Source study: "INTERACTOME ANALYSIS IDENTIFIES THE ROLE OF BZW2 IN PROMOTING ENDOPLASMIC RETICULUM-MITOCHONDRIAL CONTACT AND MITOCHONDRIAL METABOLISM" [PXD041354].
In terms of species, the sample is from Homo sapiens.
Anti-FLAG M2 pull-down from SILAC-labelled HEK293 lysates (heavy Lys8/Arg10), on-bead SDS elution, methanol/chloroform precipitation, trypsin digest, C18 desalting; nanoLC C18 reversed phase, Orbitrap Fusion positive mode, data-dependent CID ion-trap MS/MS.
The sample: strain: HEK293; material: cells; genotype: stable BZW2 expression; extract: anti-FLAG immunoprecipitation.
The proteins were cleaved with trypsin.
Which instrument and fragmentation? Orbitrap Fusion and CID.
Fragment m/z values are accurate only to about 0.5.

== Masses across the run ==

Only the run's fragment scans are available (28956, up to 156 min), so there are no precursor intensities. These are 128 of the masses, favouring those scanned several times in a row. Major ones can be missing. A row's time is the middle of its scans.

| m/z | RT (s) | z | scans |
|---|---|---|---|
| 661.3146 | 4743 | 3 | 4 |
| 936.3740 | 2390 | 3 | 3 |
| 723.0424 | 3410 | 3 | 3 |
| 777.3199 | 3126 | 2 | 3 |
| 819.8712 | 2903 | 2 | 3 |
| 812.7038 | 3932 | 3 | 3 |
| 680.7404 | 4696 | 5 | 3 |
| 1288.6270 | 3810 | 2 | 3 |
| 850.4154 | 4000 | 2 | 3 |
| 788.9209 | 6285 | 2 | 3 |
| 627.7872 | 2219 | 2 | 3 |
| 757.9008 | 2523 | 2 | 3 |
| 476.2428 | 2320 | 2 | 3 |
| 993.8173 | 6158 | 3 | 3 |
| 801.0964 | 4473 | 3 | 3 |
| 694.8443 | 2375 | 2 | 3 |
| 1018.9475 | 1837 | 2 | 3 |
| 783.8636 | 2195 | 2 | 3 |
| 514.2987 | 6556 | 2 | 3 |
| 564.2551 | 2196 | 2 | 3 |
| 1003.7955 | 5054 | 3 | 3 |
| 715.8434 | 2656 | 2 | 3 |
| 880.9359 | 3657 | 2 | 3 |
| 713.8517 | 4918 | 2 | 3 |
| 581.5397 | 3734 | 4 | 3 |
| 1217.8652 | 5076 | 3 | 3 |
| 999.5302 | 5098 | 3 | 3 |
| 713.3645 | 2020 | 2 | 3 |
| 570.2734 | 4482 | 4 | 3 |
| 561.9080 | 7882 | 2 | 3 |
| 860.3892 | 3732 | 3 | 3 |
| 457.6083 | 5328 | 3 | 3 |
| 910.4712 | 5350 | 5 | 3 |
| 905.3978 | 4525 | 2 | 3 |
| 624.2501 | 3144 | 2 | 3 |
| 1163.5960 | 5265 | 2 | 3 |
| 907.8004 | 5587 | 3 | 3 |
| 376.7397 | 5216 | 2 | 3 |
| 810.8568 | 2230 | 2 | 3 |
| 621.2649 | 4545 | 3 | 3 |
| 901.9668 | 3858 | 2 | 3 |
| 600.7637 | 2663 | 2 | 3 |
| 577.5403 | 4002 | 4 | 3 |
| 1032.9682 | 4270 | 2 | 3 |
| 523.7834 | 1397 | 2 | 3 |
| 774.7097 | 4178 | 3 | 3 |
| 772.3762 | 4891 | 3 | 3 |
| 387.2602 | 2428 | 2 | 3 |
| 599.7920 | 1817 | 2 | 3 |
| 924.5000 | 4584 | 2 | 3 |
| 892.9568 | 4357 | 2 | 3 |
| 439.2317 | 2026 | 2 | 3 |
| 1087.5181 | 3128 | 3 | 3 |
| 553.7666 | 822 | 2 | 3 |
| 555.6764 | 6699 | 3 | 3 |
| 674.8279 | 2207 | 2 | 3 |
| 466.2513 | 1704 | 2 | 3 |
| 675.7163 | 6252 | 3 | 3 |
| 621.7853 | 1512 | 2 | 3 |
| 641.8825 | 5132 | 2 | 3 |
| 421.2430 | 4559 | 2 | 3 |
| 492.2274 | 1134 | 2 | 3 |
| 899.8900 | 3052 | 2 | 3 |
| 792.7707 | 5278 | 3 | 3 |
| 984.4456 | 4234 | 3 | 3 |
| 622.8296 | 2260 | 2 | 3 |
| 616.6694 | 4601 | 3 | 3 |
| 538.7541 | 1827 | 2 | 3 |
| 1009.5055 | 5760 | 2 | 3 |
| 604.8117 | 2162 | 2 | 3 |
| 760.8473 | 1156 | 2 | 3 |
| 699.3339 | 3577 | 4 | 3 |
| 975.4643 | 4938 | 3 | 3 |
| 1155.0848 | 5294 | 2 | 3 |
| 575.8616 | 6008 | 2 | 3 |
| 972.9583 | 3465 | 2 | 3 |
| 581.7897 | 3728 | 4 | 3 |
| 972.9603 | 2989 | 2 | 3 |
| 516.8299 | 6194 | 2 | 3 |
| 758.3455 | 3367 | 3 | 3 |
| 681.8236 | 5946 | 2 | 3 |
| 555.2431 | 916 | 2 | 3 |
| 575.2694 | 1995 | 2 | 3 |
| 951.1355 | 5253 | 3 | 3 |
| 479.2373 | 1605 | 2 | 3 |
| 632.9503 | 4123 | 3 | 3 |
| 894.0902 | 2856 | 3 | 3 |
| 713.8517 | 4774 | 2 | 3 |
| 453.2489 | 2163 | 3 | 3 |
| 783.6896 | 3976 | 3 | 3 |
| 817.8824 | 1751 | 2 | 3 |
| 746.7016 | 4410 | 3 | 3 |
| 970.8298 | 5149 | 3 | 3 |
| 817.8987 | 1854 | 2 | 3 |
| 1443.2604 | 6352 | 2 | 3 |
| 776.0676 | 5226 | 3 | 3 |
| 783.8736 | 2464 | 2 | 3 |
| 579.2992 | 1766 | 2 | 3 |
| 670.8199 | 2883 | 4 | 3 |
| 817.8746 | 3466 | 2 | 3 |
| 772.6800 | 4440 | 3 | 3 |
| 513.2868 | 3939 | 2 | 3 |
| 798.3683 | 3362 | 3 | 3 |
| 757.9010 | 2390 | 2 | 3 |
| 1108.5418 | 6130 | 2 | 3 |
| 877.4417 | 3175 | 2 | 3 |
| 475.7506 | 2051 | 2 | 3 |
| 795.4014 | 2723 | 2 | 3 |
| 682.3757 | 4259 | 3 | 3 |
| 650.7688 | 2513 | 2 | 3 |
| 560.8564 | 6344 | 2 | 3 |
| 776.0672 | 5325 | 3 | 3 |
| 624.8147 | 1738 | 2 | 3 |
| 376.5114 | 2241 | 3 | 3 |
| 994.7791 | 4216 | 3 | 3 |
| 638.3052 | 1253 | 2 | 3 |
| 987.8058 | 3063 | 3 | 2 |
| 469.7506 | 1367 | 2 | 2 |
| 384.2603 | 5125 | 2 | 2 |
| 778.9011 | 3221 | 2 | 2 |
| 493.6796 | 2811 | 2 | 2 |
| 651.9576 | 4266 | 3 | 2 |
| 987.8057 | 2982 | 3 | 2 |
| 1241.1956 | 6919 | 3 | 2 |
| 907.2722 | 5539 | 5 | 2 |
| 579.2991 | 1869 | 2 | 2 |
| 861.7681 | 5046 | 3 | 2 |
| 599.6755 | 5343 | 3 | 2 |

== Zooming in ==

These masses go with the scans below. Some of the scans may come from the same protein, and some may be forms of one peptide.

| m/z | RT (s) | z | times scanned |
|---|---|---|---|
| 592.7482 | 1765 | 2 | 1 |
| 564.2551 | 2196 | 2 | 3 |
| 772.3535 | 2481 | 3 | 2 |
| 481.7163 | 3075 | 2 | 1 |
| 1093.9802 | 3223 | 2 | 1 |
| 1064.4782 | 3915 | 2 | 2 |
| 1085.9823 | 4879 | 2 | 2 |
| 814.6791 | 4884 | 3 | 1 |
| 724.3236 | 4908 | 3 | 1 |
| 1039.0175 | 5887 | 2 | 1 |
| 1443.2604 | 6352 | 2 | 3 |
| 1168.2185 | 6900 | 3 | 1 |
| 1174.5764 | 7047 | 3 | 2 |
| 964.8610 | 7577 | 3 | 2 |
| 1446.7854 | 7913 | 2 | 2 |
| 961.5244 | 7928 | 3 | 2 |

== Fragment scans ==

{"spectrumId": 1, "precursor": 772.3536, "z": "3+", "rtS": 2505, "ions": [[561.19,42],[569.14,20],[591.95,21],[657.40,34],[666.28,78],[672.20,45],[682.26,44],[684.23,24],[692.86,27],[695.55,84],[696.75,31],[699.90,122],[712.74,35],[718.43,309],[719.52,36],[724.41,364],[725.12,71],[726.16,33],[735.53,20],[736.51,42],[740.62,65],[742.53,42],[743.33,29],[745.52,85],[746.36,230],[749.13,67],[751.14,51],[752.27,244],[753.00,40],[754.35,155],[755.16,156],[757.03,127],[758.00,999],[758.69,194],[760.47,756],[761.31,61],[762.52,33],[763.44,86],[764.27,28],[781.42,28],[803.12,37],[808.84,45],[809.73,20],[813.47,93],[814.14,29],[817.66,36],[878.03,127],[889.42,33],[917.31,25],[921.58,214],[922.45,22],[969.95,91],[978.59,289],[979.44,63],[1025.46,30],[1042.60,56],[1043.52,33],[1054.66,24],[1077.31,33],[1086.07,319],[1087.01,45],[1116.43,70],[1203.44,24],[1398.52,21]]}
Rank 1: (+43.01)-TSQNSELNNM(+15.99)QDLVEDYKK
How sure: good, 85%
Protein: Keratin, type II cytoskeletal 2 epidermal (KRT2, P35908) (or a close relative), a common contaminant
Peaks accounted for:
- 561.19: b(5)
- 682.26: y(5)
- 695.55: y(17)+++
- 699.90: y(11)++
- 718.43: y(18)-H2O+++
- 724.41: y(18)+++
- 757.03: y(12)++
- 758.69: b(13)-H2O++
- 763.44: y(6)-H2O
- 764.27: y(6)-H2O isotope
- 781.42: y(6)
- 813.47: y(13)++
- 878.03: y(14)++
- 917.31: b(8)
- 921.58: y(15)++
- 969.95: y(16)-NH3++ or y(16)-H2O++
- 978.59: y(16)++
- 1042.60: y(17)++
- 1086.07: y(18)++
- 1398.52: y(11)

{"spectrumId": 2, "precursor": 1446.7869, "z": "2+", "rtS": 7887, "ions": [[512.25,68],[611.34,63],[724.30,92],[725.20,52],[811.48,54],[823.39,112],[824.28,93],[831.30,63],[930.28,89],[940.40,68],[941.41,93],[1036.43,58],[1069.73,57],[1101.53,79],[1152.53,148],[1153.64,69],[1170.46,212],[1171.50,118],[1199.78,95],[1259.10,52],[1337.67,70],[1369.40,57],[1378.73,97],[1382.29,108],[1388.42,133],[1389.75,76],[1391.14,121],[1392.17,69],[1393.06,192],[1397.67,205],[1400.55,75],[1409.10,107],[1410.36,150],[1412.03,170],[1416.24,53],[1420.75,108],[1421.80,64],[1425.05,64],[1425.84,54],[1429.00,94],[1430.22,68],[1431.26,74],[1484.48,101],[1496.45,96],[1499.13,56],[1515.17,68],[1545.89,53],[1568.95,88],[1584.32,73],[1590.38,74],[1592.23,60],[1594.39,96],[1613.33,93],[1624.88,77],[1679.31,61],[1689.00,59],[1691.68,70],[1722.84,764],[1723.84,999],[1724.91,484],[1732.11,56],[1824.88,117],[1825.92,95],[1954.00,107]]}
Rank 1: EVVEAVTIVETPPMVVVGIVGYVETPR(+10.01)
How sure: good, 90%
Protein: Large ribosomal subunit protein uL3 (RPL3, P39023)
Peaks accounted for:
- 512.25: y(4)
- 611.34: y(5)
- 823.39: b(8)-H2O
- 831.30: y(7)
- 930.28: y(8)
- 940.40: b(9)
- 1152.53: b(11)-H2O
- 1153.64: b(11)-H2O isotope
- 1170.46: b(11)
- 1171.50: b(11) isotope
- 1199.78: y(11)
- 1382.29: y(26)++
- 1397.67: y(13)
- 1722.84: y(16)
- 1723.84: y(16) isotope

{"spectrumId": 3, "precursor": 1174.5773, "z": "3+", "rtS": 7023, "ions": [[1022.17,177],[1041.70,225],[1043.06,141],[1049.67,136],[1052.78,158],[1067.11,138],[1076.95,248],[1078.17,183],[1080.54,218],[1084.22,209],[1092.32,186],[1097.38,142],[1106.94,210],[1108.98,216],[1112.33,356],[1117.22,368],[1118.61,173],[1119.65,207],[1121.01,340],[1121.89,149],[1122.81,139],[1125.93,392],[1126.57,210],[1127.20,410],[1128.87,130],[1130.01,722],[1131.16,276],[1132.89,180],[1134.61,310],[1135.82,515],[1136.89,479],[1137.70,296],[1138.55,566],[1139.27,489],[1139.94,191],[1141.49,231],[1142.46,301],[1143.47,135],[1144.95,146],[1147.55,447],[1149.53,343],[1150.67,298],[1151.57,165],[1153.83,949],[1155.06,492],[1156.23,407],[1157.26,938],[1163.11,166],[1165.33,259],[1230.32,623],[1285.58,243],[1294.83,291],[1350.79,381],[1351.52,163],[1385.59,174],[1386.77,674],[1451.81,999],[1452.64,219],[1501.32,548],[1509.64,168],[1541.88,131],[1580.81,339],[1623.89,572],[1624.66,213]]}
Rank 1: FQSSAVMALQEASEAYLVGLFEDTNLC(+57.02)AIHAK(+8.01)
How sure: good, 85%
Protein: Histone H3.2 (H3C15, Q71DI3)
Peaks accounted for:
- 1022.17: y(18)++
- 1125.93: y(31)+++
- 1130.01: y(20)++
- 1230.32: y(22)++
- 1350.79: y(24)++ or b(13)
- 1451.81: y(26)++
- 1501.32: y(27)++
- 1623.89: y(30)++

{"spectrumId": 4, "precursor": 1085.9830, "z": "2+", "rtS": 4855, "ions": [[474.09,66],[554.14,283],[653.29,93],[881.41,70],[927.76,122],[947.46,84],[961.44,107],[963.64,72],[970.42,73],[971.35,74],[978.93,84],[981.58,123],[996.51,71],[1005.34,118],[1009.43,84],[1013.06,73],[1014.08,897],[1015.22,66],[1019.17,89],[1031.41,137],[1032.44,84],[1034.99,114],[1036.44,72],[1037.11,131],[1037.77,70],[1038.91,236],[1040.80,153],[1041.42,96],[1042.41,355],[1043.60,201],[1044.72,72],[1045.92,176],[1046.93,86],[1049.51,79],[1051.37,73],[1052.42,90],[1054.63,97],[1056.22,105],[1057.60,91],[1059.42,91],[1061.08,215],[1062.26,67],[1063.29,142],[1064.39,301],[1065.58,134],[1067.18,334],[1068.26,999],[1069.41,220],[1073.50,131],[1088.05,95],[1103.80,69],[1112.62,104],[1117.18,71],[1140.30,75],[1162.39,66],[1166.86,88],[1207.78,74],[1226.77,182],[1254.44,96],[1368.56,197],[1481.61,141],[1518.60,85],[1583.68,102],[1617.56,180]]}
Compared with scan 1, this peptide measures about 144.09 Da lighter. Moved by the same mass, divided by the ion's charge: that scan's y(11) to 1254.44 (y(10) here), y(17)++ to 970.42 (y(16)++ here), y(18)++ to 1014.08 (y(17)++ here).
Rank 1: (+43.01)-TSQNSELNNMQDLVEDYK
How sure: good, 85%
Protein: Keratin, type II cytoskeletal 2 epidermal (KRT2, P35908) (or a close relative), a common contaminant
Peaks accounted for:
- 474.09: b(4)
- 554.14: y(4)
- 653.29: y(5)
- 881.41: y(7)
- 970.42: y(16)++
- 1009.43: y(8)
- 1014.08: y(17)++
- 1031.41: b(9)
- 1032.44: b(9) isotope
- 1162.39: b(10)
- 1254.44: y(10)
- 1368.56: y(11)
- 1481.61: y(12)
- 1518.60: b(13)
- 1617.56: b(14)

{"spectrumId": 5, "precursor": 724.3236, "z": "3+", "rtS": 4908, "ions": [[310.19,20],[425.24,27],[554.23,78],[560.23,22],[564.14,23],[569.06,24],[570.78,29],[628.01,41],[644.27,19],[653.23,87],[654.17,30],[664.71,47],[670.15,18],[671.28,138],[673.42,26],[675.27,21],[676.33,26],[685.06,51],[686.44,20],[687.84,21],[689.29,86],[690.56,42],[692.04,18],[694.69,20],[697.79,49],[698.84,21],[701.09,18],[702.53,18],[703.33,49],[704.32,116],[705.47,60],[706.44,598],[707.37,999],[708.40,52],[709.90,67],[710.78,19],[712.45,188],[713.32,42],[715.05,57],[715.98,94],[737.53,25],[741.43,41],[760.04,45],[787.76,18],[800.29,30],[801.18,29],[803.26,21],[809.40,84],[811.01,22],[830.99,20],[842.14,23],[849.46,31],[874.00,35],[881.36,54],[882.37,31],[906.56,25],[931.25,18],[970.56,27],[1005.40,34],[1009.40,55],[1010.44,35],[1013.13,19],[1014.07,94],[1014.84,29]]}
Rank 1: (+43.01)-TSQNSELNNMQDLVEDYK
How sure: speculative, 35%
Protein: Keratin, type II cytoskeletal 2 epidermal (KRT2, P35908) (or a close relative), a common contaminant, if the peptide is right
Peaks accounted for:
- 310.19: y(2)
- 425.24: y(3)
- 554.23: y(4)
- 570.78: y(9)++
- 653.23: y(5)
- 654.17: y(5) isotope
- 741.43: y(12)++
- 803.26: b(7)
- 809.40: b(14)++
- 849.46: y(14)++
- 881.36: y(7)
- 882.37: y(7) isotope
- 970.56: y(16)++
- 1009.40: y(8)
- 1010.44: y(8) isotope
- 1014.07: y(17)++

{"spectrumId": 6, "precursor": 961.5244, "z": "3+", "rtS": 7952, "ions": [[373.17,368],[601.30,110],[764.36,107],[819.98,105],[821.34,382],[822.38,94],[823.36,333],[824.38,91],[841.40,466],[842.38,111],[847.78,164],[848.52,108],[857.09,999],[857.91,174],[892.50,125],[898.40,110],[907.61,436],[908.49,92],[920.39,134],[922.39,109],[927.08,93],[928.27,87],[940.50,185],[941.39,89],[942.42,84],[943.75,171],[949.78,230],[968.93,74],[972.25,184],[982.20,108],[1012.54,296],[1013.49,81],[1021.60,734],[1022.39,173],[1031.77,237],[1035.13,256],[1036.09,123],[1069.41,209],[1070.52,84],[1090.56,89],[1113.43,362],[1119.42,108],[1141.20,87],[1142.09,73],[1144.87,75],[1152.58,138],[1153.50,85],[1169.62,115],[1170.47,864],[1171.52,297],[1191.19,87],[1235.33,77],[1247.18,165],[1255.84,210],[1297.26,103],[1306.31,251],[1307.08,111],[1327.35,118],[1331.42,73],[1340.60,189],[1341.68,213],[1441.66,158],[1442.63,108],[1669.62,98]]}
Relative to scan 2, this peptide measures about 10.01 Da lighter. Recurring here: scan 2's b(9) and b(11). Shifted by that mass: that scan's y(5) to 601.30, y(7) to 821.34, y(8) to 920.39.
Rank 1: EVVEAVTIVETPPMVVVGIVGYVETPR
How sure: good, 90%
Protein: Large ribosomal subunit protein uL3 (RPL3, P39023)
Peaks accounted for:
- 373.17: y(3)
- 601.30: y(5)
- 764.36: y(6)
- 821.34: y(7)
- 822.38: y(7) isotope
- 823.36: b(8)-H2O
- 824.38: b(8)-H2O isotope
- 841.40: b(8)
- 842.38: b(8) isotope
- 857.09: y(16)++
- 898.40: y(17)-H2O++
- 907.61: y(17)++
- 920.39: y(8)
- 922.39: b(9)-H2O
- 940.50: b(9)
- 941.39: b(9) isotope
- 972.25: y(18)++
- 982.20: b(19)++
- 1012.54: y(19)-H2O++
- 1021.60: y(19)++
- 1031.77: b(20)++
- 1090.56: y(10)
- 1152.58: b(11)-H2O
- 1153.50: b(11)-H2O isotope
- 1170.47: b(11)
- 1171.52: b(11) isotope
- 1191.19: b(23)++
- 1255.84: b(24)++
- 1297.26: b(25)-H2O++
- 1306.31: b(25)++

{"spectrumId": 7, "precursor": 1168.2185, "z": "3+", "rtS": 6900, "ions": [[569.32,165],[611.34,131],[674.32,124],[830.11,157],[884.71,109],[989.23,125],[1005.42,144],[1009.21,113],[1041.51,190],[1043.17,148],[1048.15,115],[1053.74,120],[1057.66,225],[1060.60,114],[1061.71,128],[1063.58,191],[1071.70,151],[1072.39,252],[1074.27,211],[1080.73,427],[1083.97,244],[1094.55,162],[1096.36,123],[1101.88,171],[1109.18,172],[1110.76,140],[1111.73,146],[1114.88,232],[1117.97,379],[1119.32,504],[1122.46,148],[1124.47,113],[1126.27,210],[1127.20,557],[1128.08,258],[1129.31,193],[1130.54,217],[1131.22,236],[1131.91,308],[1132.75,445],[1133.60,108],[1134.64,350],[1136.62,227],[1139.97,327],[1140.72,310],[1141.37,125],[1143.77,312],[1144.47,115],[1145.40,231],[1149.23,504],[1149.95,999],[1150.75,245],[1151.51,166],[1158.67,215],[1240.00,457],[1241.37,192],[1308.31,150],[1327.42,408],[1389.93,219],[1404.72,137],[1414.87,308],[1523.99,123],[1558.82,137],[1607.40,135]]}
Rank 1: GFDPFM(+15.99)NLVIDEC(+57.02)VEMATSGQQNNIGMVVIR via the M+2 peak
How sure: speculative, 20%
Other candidates: GFDPFMNLVIDEC(+57.02)VEM(+15.99)ATSGQQNNIGMVVIR via the M+2 peak - speculative, 15%
Protein: Small nuclear ribonucleoprotein G (SNRPG, P62308), if the peptide is right
Peaks accounted for (best match):
- 674.32: y(6)
- 1143.77: y(10)
- 1607.40: b(29)++

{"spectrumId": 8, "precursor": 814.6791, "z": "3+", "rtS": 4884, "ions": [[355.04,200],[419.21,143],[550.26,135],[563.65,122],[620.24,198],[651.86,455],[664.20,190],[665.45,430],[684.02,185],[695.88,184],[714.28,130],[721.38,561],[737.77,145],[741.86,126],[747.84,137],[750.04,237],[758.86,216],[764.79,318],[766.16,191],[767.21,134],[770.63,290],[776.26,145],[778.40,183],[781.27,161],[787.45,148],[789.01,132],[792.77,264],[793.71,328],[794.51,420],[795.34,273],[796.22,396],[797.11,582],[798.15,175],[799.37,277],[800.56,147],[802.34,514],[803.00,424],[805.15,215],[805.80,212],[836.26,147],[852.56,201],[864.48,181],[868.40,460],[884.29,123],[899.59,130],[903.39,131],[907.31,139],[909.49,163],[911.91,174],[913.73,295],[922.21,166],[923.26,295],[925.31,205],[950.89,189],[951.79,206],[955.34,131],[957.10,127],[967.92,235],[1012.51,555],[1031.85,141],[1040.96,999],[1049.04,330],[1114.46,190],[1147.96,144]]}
Rank 1: (+43.01)-GGGFGGGSSFGGGSGFSGGGFGGGGFGGGR
How sure: fair, 80%
Protein: Keratin, type II cytoskeletal 2 epidermal (KRT2, P35908) (or a close relative), a common contaminant, if the peptide is right
Peaks accounted for:
- 419.21: b(5)
- 550.26: y(6)
- 620.24: b(8)
- 664.20: y(8)
- 721.38: y(9)
- 737.77: y(18)++
- 836.26: b(10)-H2O
- 868.40: y(10)
- 911.91: y(22)++
- 925.31: y(11)
- 955.34: y(23)++
- 1012.51: y(25)++
- 1040.96: y(26)++
- 1049.04: b(26)++
- 1114.46: y(27)++

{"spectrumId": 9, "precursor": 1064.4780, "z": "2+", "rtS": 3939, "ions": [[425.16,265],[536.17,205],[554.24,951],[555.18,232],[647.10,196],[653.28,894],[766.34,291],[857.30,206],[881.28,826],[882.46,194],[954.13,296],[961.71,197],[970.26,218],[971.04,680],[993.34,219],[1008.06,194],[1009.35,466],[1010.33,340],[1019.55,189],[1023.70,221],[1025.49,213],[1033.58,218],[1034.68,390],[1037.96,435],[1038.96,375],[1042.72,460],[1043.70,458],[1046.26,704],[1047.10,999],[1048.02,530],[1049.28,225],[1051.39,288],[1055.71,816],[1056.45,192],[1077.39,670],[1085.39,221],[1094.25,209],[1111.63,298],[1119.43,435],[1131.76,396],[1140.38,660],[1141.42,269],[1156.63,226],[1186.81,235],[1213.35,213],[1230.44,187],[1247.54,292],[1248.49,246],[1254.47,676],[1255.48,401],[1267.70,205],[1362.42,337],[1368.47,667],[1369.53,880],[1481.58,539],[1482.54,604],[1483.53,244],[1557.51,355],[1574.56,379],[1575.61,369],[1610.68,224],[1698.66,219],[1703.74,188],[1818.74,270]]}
Compared with scan 4, this peptide measures about 43.01 Da lighter. The peaks in common include that scan's y(4), y(5), y(7), y(8), y(10), y(11) and y(12). Moved by the same mass: that scan's b(10) to 1119.43, b(14) to 1574.56.
Rank 1: TSQNSELNNMQDLVEDYK
How sure: firm, 99%
Protein: Keratin, type II cytoskeletal 2 epidermal (KRT2, P35908) (or a close relative), a common contaminant
Peaks accounted for:
- 425.16: y(3)
- 536.17: y(4)-H2O
- 554.24: y(4)
- 555.18: y(4) isotope
- 647.10: b(6)
- 653.28: y(5)
- 766.34: y(6)
- 857.30: b(8)-NH3
- 881.28: y(7)
- 882.46: y(7) isotope
- 970.26: b(9)-H2O or y(16)++
- 1009.35: y(8)
- 1010.33: y(8) isotope
- 1055.71: p-H2O++
- 1119.43: b(10)
- 1140.38: y(9)
- 1141.42: y(9) isotope
- 1230.44: b(11)-NH3
- 1247.54: b(11)
- 1248.49: b(11) isotope
- 1254.47: y(10)
- 1255.48: y(10) isotope
- 1362.42: b(12)
- 1368.47: y(11)
- 1481.58: y(12)
- 1482.54: y(12) isotope
- 1574.56: b(14)
- 1575.61: b(14) isotope
- 1610.68: y(13)
- 1703.74: b(15)
- 1818.74: b(16)

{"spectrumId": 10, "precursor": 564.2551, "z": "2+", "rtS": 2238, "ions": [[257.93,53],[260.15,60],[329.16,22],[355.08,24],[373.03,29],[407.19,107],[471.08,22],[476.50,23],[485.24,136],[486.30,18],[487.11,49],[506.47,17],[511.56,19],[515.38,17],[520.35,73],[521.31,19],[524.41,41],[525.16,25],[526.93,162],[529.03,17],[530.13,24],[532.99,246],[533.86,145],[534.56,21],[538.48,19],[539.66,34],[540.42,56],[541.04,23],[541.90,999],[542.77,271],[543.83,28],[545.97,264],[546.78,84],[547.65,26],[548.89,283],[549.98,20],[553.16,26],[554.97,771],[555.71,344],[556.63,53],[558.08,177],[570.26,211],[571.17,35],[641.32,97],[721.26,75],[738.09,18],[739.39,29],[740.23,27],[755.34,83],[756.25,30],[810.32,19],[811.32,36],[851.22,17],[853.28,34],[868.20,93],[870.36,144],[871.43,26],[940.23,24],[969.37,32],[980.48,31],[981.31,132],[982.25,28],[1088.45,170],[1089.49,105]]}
Rank 1: (+43.01)-DVDNAYM(+15.99)IK
How sure: good, 85%
Protein: Keratin, type II cytoskeletal 2 epidermal (KRT2, P35908) (or a close relative), a common contaminant
Peaks accounted for:
- 257.93: b(2)
- 260.15: y(2)
- 355.08: b(3)-H2O
- 373.03: b(3)
- 407.19: y(3)
- 485.24: y(8)++
- 487.11: b(4)
- 553.16: y(4)-NH3
- 554.97: p-H2O++
- 558.08: b(5)
- 570.26: y(4)
- 571.17: y(4) isotope
- 641.32: y(5)
- 721.26: b(6)
- 755.34: y(6)
- 756.25: y(6) isotope
- 851.22: b(7)-NH3
- 853.28: y(7)-NH3
- 868.20: b(7)
- 870.36: y(7)
- 871.43: y(7) isotope
- 969.37: y(8)
- 981.31: b(8)
- 982.25: b(8) isotope

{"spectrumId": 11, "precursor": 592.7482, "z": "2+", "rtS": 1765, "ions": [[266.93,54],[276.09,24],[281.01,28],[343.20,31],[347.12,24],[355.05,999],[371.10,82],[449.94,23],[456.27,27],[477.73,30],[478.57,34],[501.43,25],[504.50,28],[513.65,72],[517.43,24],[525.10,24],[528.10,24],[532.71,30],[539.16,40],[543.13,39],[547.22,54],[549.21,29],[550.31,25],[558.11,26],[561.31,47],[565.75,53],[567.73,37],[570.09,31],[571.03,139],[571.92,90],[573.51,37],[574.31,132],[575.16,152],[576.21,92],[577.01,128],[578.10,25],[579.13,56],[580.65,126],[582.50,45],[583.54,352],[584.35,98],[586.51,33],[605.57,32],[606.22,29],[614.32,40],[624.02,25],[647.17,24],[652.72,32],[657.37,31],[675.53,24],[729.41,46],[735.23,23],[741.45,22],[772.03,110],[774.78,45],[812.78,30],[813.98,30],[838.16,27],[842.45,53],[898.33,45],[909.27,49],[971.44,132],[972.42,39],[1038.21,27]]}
Rank 1: (+43.01)-DQYEQMAEK
How sure: fair, 75%
Protein: Keratin, type I cytoskeletal 16 (KRT16, P08779) (or a close relative), a common contaminant, if the peptide is right
Peaks accounted for:
- 276.09: y(2)
- 347.12: y(3)
- 579.13: b(4)
- 583.54: p-H2O++
- 606.22: y(5)
- 735.23: y(6)
- 838.16: b(6)
- 898.33: y(7)
- 909.27: b(7)
- 1038.21: b(8)

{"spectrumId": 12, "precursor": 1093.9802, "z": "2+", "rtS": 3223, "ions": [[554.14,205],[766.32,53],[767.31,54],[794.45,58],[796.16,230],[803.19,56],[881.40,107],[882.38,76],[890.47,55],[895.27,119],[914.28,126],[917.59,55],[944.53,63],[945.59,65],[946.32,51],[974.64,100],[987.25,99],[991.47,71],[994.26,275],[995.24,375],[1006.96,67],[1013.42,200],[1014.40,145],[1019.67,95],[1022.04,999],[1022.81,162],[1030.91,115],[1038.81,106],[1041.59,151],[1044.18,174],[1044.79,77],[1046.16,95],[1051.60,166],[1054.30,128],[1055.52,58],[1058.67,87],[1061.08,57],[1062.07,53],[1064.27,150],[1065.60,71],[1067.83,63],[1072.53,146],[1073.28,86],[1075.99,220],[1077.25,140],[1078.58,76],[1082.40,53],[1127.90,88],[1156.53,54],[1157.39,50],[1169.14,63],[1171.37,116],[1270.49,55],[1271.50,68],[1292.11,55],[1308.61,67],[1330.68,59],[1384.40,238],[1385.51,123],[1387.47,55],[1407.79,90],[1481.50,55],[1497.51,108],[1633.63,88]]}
Compared with scan 4, this peptide measures about 15.99 Da heavier. The peaks in common include scan 4's y(4) and y(7). Shifted by that mass, divided by the ion's charge: scan 4's b(14) to 1633.63, y(10) to 1270.49, y(11) to 1384.40, y(12) to 1497.51, y(17)++ to 1022.04.
Rank 1: (+43.01)-TSQNSELNNM(+15.99)QDLVEDYK
How sure: good, 85%
Protein: Keratin, type II cytoskeletal 2 epidermal (KRT2, P35908) (or a close relative), a common contaminant
Peaks accounted for:
- 554.14: y(4)
- 766.32: y(6)
- 803.19: b(7)
- 881.40: y(7)
- 882.38: y(7) isotope
- 914.28: y(15)++
- 991.47: y(8)-H2O
- 1022.04: y(17)++
- 1156.53: y(9)
- 1270.49: y(10)
- 1384.40: y(11)
- 1385.51: y(11) isotope
- 1497.51: y(12)
- 1633.63: b(14)

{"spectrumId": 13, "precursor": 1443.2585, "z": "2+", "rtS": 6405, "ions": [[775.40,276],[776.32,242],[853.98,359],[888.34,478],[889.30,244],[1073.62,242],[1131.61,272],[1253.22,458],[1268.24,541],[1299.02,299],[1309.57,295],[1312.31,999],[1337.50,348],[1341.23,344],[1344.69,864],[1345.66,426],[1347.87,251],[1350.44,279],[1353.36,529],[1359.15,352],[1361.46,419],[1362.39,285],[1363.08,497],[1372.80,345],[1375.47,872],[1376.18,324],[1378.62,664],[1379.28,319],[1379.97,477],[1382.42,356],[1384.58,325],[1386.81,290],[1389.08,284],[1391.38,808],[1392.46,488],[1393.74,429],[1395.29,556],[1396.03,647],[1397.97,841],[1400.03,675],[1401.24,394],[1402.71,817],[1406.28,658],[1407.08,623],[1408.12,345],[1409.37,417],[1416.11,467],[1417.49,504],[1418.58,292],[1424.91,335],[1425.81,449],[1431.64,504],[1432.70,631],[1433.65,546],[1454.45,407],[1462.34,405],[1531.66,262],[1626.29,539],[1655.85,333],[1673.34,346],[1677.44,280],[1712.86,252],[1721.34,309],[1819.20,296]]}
Rank 1: DELILEGNDIELVSNSAALIQ(+0.98)QATTVK
How sure: speculative, 10%
Other candidates: DELILEGNDIELVSNSAALIQQ(+0.98)ATTVK - speculative, 10%; DELILEGNDIELVSN(+0.98)SAALIQQATTVK - speculative, 10%; DELILEGN(+0.98)DIELVSNSAALIQQATTVK - speculative, 5%
Protein: Large ribosomal subunit protein uL6 (RPL9, P32969), if the peptide is right
Peaks accounted for (best match):
- 1073.62: y(10)
- 1432.70: y(14)
- 1433.65: y(14) isotope
- 1531.66: y(15)

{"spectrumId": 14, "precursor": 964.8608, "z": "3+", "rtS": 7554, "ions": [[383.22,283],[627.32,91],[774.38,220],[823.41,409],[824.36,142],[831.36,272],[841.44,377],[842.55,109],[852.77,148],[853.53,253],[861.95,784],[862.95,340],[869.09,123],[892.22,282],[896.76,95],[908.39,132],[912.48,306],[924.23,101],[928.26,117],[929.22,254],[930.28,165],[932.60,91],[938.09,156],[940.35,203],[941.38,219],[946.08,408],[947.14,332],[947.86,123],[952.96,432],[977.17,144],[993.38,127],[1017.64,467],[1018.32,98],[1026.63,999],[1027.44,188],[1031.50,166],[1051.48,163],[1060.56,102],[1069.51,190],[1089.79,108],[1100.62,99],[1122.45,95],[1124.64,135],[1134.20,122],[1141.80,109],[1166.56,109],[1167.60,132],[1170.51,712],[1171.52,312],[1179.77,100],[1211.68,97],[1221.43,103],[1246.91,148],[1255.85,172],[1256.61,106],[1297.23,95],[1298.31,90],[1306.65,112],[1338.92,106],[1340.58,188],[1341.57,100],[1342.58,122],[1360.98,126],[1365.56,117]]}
Relative to scan 6, this peptide measures about 10.01 Da heavier. Shared peaks include that scan's b(8), b(11), b(20)++, b(24)++ and b(25)++. Moved by the same mass, divided by the ion's charge: scan 6's y(3) to 383.22, y(6) to 774.38, y(7) to 831.36, y(10) to 1100.62, y(16)++ to 861.95.
Rank 1: EVVEAVTIVETPPMVVVGIVGYVETPR(+10.01)
How sure: good, 90%
Protein: Large ribosomal subunit protein uL3 (RPL3, P39023)
Peaks accounted for:
- 383.22: y(3)
- 627.32: b(6)
- 774.38: y(6)
- 823.41: b(8)-H2O
- 824.36: b(8)-H2O isotope
- 831.36: y(7)
- 841.44: b(8)
- 842.55: b(8) isotope
- 861.95: y(16)++
- 912.48: y(17)++
- 977.17: y(18)++
- 1017.64: y(19)-H2O++
- 1026.63: y(19)++
- 1031.50: b(20)++
- 1060.56: b(21)++
- 1069.51: b(10)
- 1100.62: y(10)
- 1141.80: b(22)++
- 1170.51: b(11)
- 1171.52: b(11) isotope
- 1255.85: b(24)++
- 1297.23: b(25)-H2O++
- 1306.65: b(25)++

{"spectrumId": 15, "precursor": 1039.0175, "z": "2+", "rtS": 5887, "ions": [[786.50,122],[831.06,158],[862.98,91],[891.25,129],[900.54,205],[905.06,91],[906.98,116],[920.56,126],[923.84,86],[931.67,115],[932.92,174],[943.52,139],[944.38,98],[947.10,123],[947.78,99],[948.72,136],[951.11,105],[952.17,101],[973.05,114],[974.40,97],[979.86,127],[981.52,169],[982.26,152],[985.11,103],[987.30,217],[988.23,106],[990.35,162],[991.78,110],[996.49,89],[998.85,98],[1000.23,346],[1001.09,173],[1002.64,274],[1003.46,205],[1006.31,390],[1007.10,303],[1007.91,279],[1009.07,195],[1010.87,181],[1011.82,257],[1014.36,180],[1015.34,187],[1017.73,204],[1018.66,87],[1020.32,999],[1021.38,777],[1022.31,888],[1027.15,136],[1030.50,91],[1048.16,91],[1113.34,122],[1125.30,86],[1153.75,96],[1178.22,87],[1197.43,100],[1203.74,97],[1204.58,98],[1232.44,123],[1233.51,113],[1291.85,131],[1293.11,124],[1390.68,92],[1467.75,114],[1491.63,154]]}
Rank 1: none found

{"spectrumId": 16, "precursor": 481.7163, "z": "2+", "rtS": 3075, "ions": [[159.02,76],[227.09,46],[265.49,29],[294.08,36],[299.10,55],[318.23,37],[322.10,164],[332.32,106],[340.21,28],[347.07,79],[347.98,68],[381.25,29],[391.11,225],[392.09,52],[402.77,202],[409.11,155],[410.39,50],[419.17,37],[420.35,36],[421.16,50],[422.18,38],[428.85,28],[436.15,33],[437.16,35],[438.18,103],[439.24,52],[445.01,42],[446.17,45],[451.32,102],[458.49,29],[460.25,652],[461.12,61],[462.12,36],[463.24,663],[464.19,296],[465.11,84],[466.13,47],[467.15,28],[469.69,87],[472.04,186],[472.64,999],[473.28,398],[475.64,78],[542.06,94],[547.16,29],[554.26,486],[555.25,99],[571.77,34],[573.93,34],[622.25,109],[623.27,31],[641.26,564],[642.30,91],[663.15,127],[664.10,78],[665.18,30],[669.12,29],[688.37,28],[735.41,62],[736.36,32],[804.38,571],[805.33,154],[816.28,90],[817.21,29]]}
Rank 1: (+43.01)-DYSPYFK
How sure: good, 85%
Protein: Keratin, type I cytoskeletal 16 (KRT16, P08779) (or a close relative), a common contaminant
Peaks accounted for:
- 159.02: b(1)
- 322.10: b(2)
- 391.11: b(3)-H2O
- 402.77: y(6)++
- 409.11: b(3)
- 472.64: p-H2O++
- 554.26: y(4)
- 555.25: y(4) isotope
- 641.26: y(5)
- 642.30: y(5) isotope
- 804.38: y(6)
- 805.33: y(6) isotope
- 816.28: b(6)
- 817.21: b(6) isotope

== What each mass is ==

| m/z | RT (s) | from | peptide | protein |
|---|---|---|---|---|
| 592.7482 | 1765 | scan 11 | (+43.01)-DQYEQMAEK (uncertain) | KRT16 (or a close relative), a contaminant, if the peptide is right |
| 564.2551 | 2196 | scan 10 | (+43.01)-DVDNAYM(+15.99)IK | KRT2 (or a close relative), a contaminant |
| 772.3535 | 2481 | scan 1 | (+43.01)-TSQNSELNNM(+15.99)QDLVEDYKK | KRT2 (or a close relative), a contaminant |
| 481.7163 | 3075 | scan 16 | (+43.01)-DYSPYFK | KRT16 (or a close relative), a contaminant |
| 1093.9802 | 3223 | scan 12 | (+43.01)-TSQNSELNNM(+15.99)QDLVEDYK | KRT2 (or a close relative), a contaminant |
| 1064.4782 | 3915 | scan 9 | TSQNSELNNMQDLVEDYK | KRT2 (or a close relative), a contaminant |
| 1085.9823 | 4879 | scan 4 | (+43.01)-TSQNSELNNMQDLVEDYK | KRT2 (or a close relative), a contaminant |
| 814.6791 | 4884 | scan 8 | (+43.01)-GGGFGGGSSFGGGSGFSGGGFGGGGFGGGR (uncertain) | KRT2 (or a close relative), a contaminant, if the peptide is right |
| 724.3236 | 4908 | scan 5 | (+43.01)-TSQNSELNNMQDLVEDYK (only a guess) | KRT2 (or a close relative), a contaminant, if the peptide is right |
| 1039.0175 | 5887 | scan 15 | no label | - |
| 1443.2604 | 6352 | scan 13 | DELILEGNDIELVSNSAALIQ(+0.98)QATTVK (only a guess) | RPL9, if the peptide is right |
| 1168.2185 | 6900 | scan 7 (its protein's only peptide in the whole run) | GFDPFM(+15.99)NLVIDEC(+57.02)VEMATSGQQNNIGMVVIR via the M+2 peak (only a guess) | SNRPG, if the peptide is right (rests on one peptide) |
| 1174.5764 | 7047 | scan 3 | FQSSAVMALQEASEAYLVGLFEDTNLC(+57.02)AIHAK(+8.01) | H3C15 |
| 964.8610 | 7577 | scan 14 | EVVEAVTIVETPPMVVVGIVGYVETPR(+10.01) | RPL3 |
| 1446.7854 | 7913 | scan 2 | EVVEAVTIVETPPMVVVGIVGYVETPR(+10.01) | RPL3 |
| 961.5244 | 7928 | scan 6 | EVVEAVTIVETPPMVVVGIVGYVETPR | RPL3 |

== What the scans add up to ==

- Scans 1, 4, 9, 10 and 12: 3 peptides of Keratin, type II cytoskeletal 2 epidermal (KRT2, P35908), a common contaminant. These scans cover residues 248-266 and 288-296 of its 639 residues. Scans 5 and 8 may belong here too.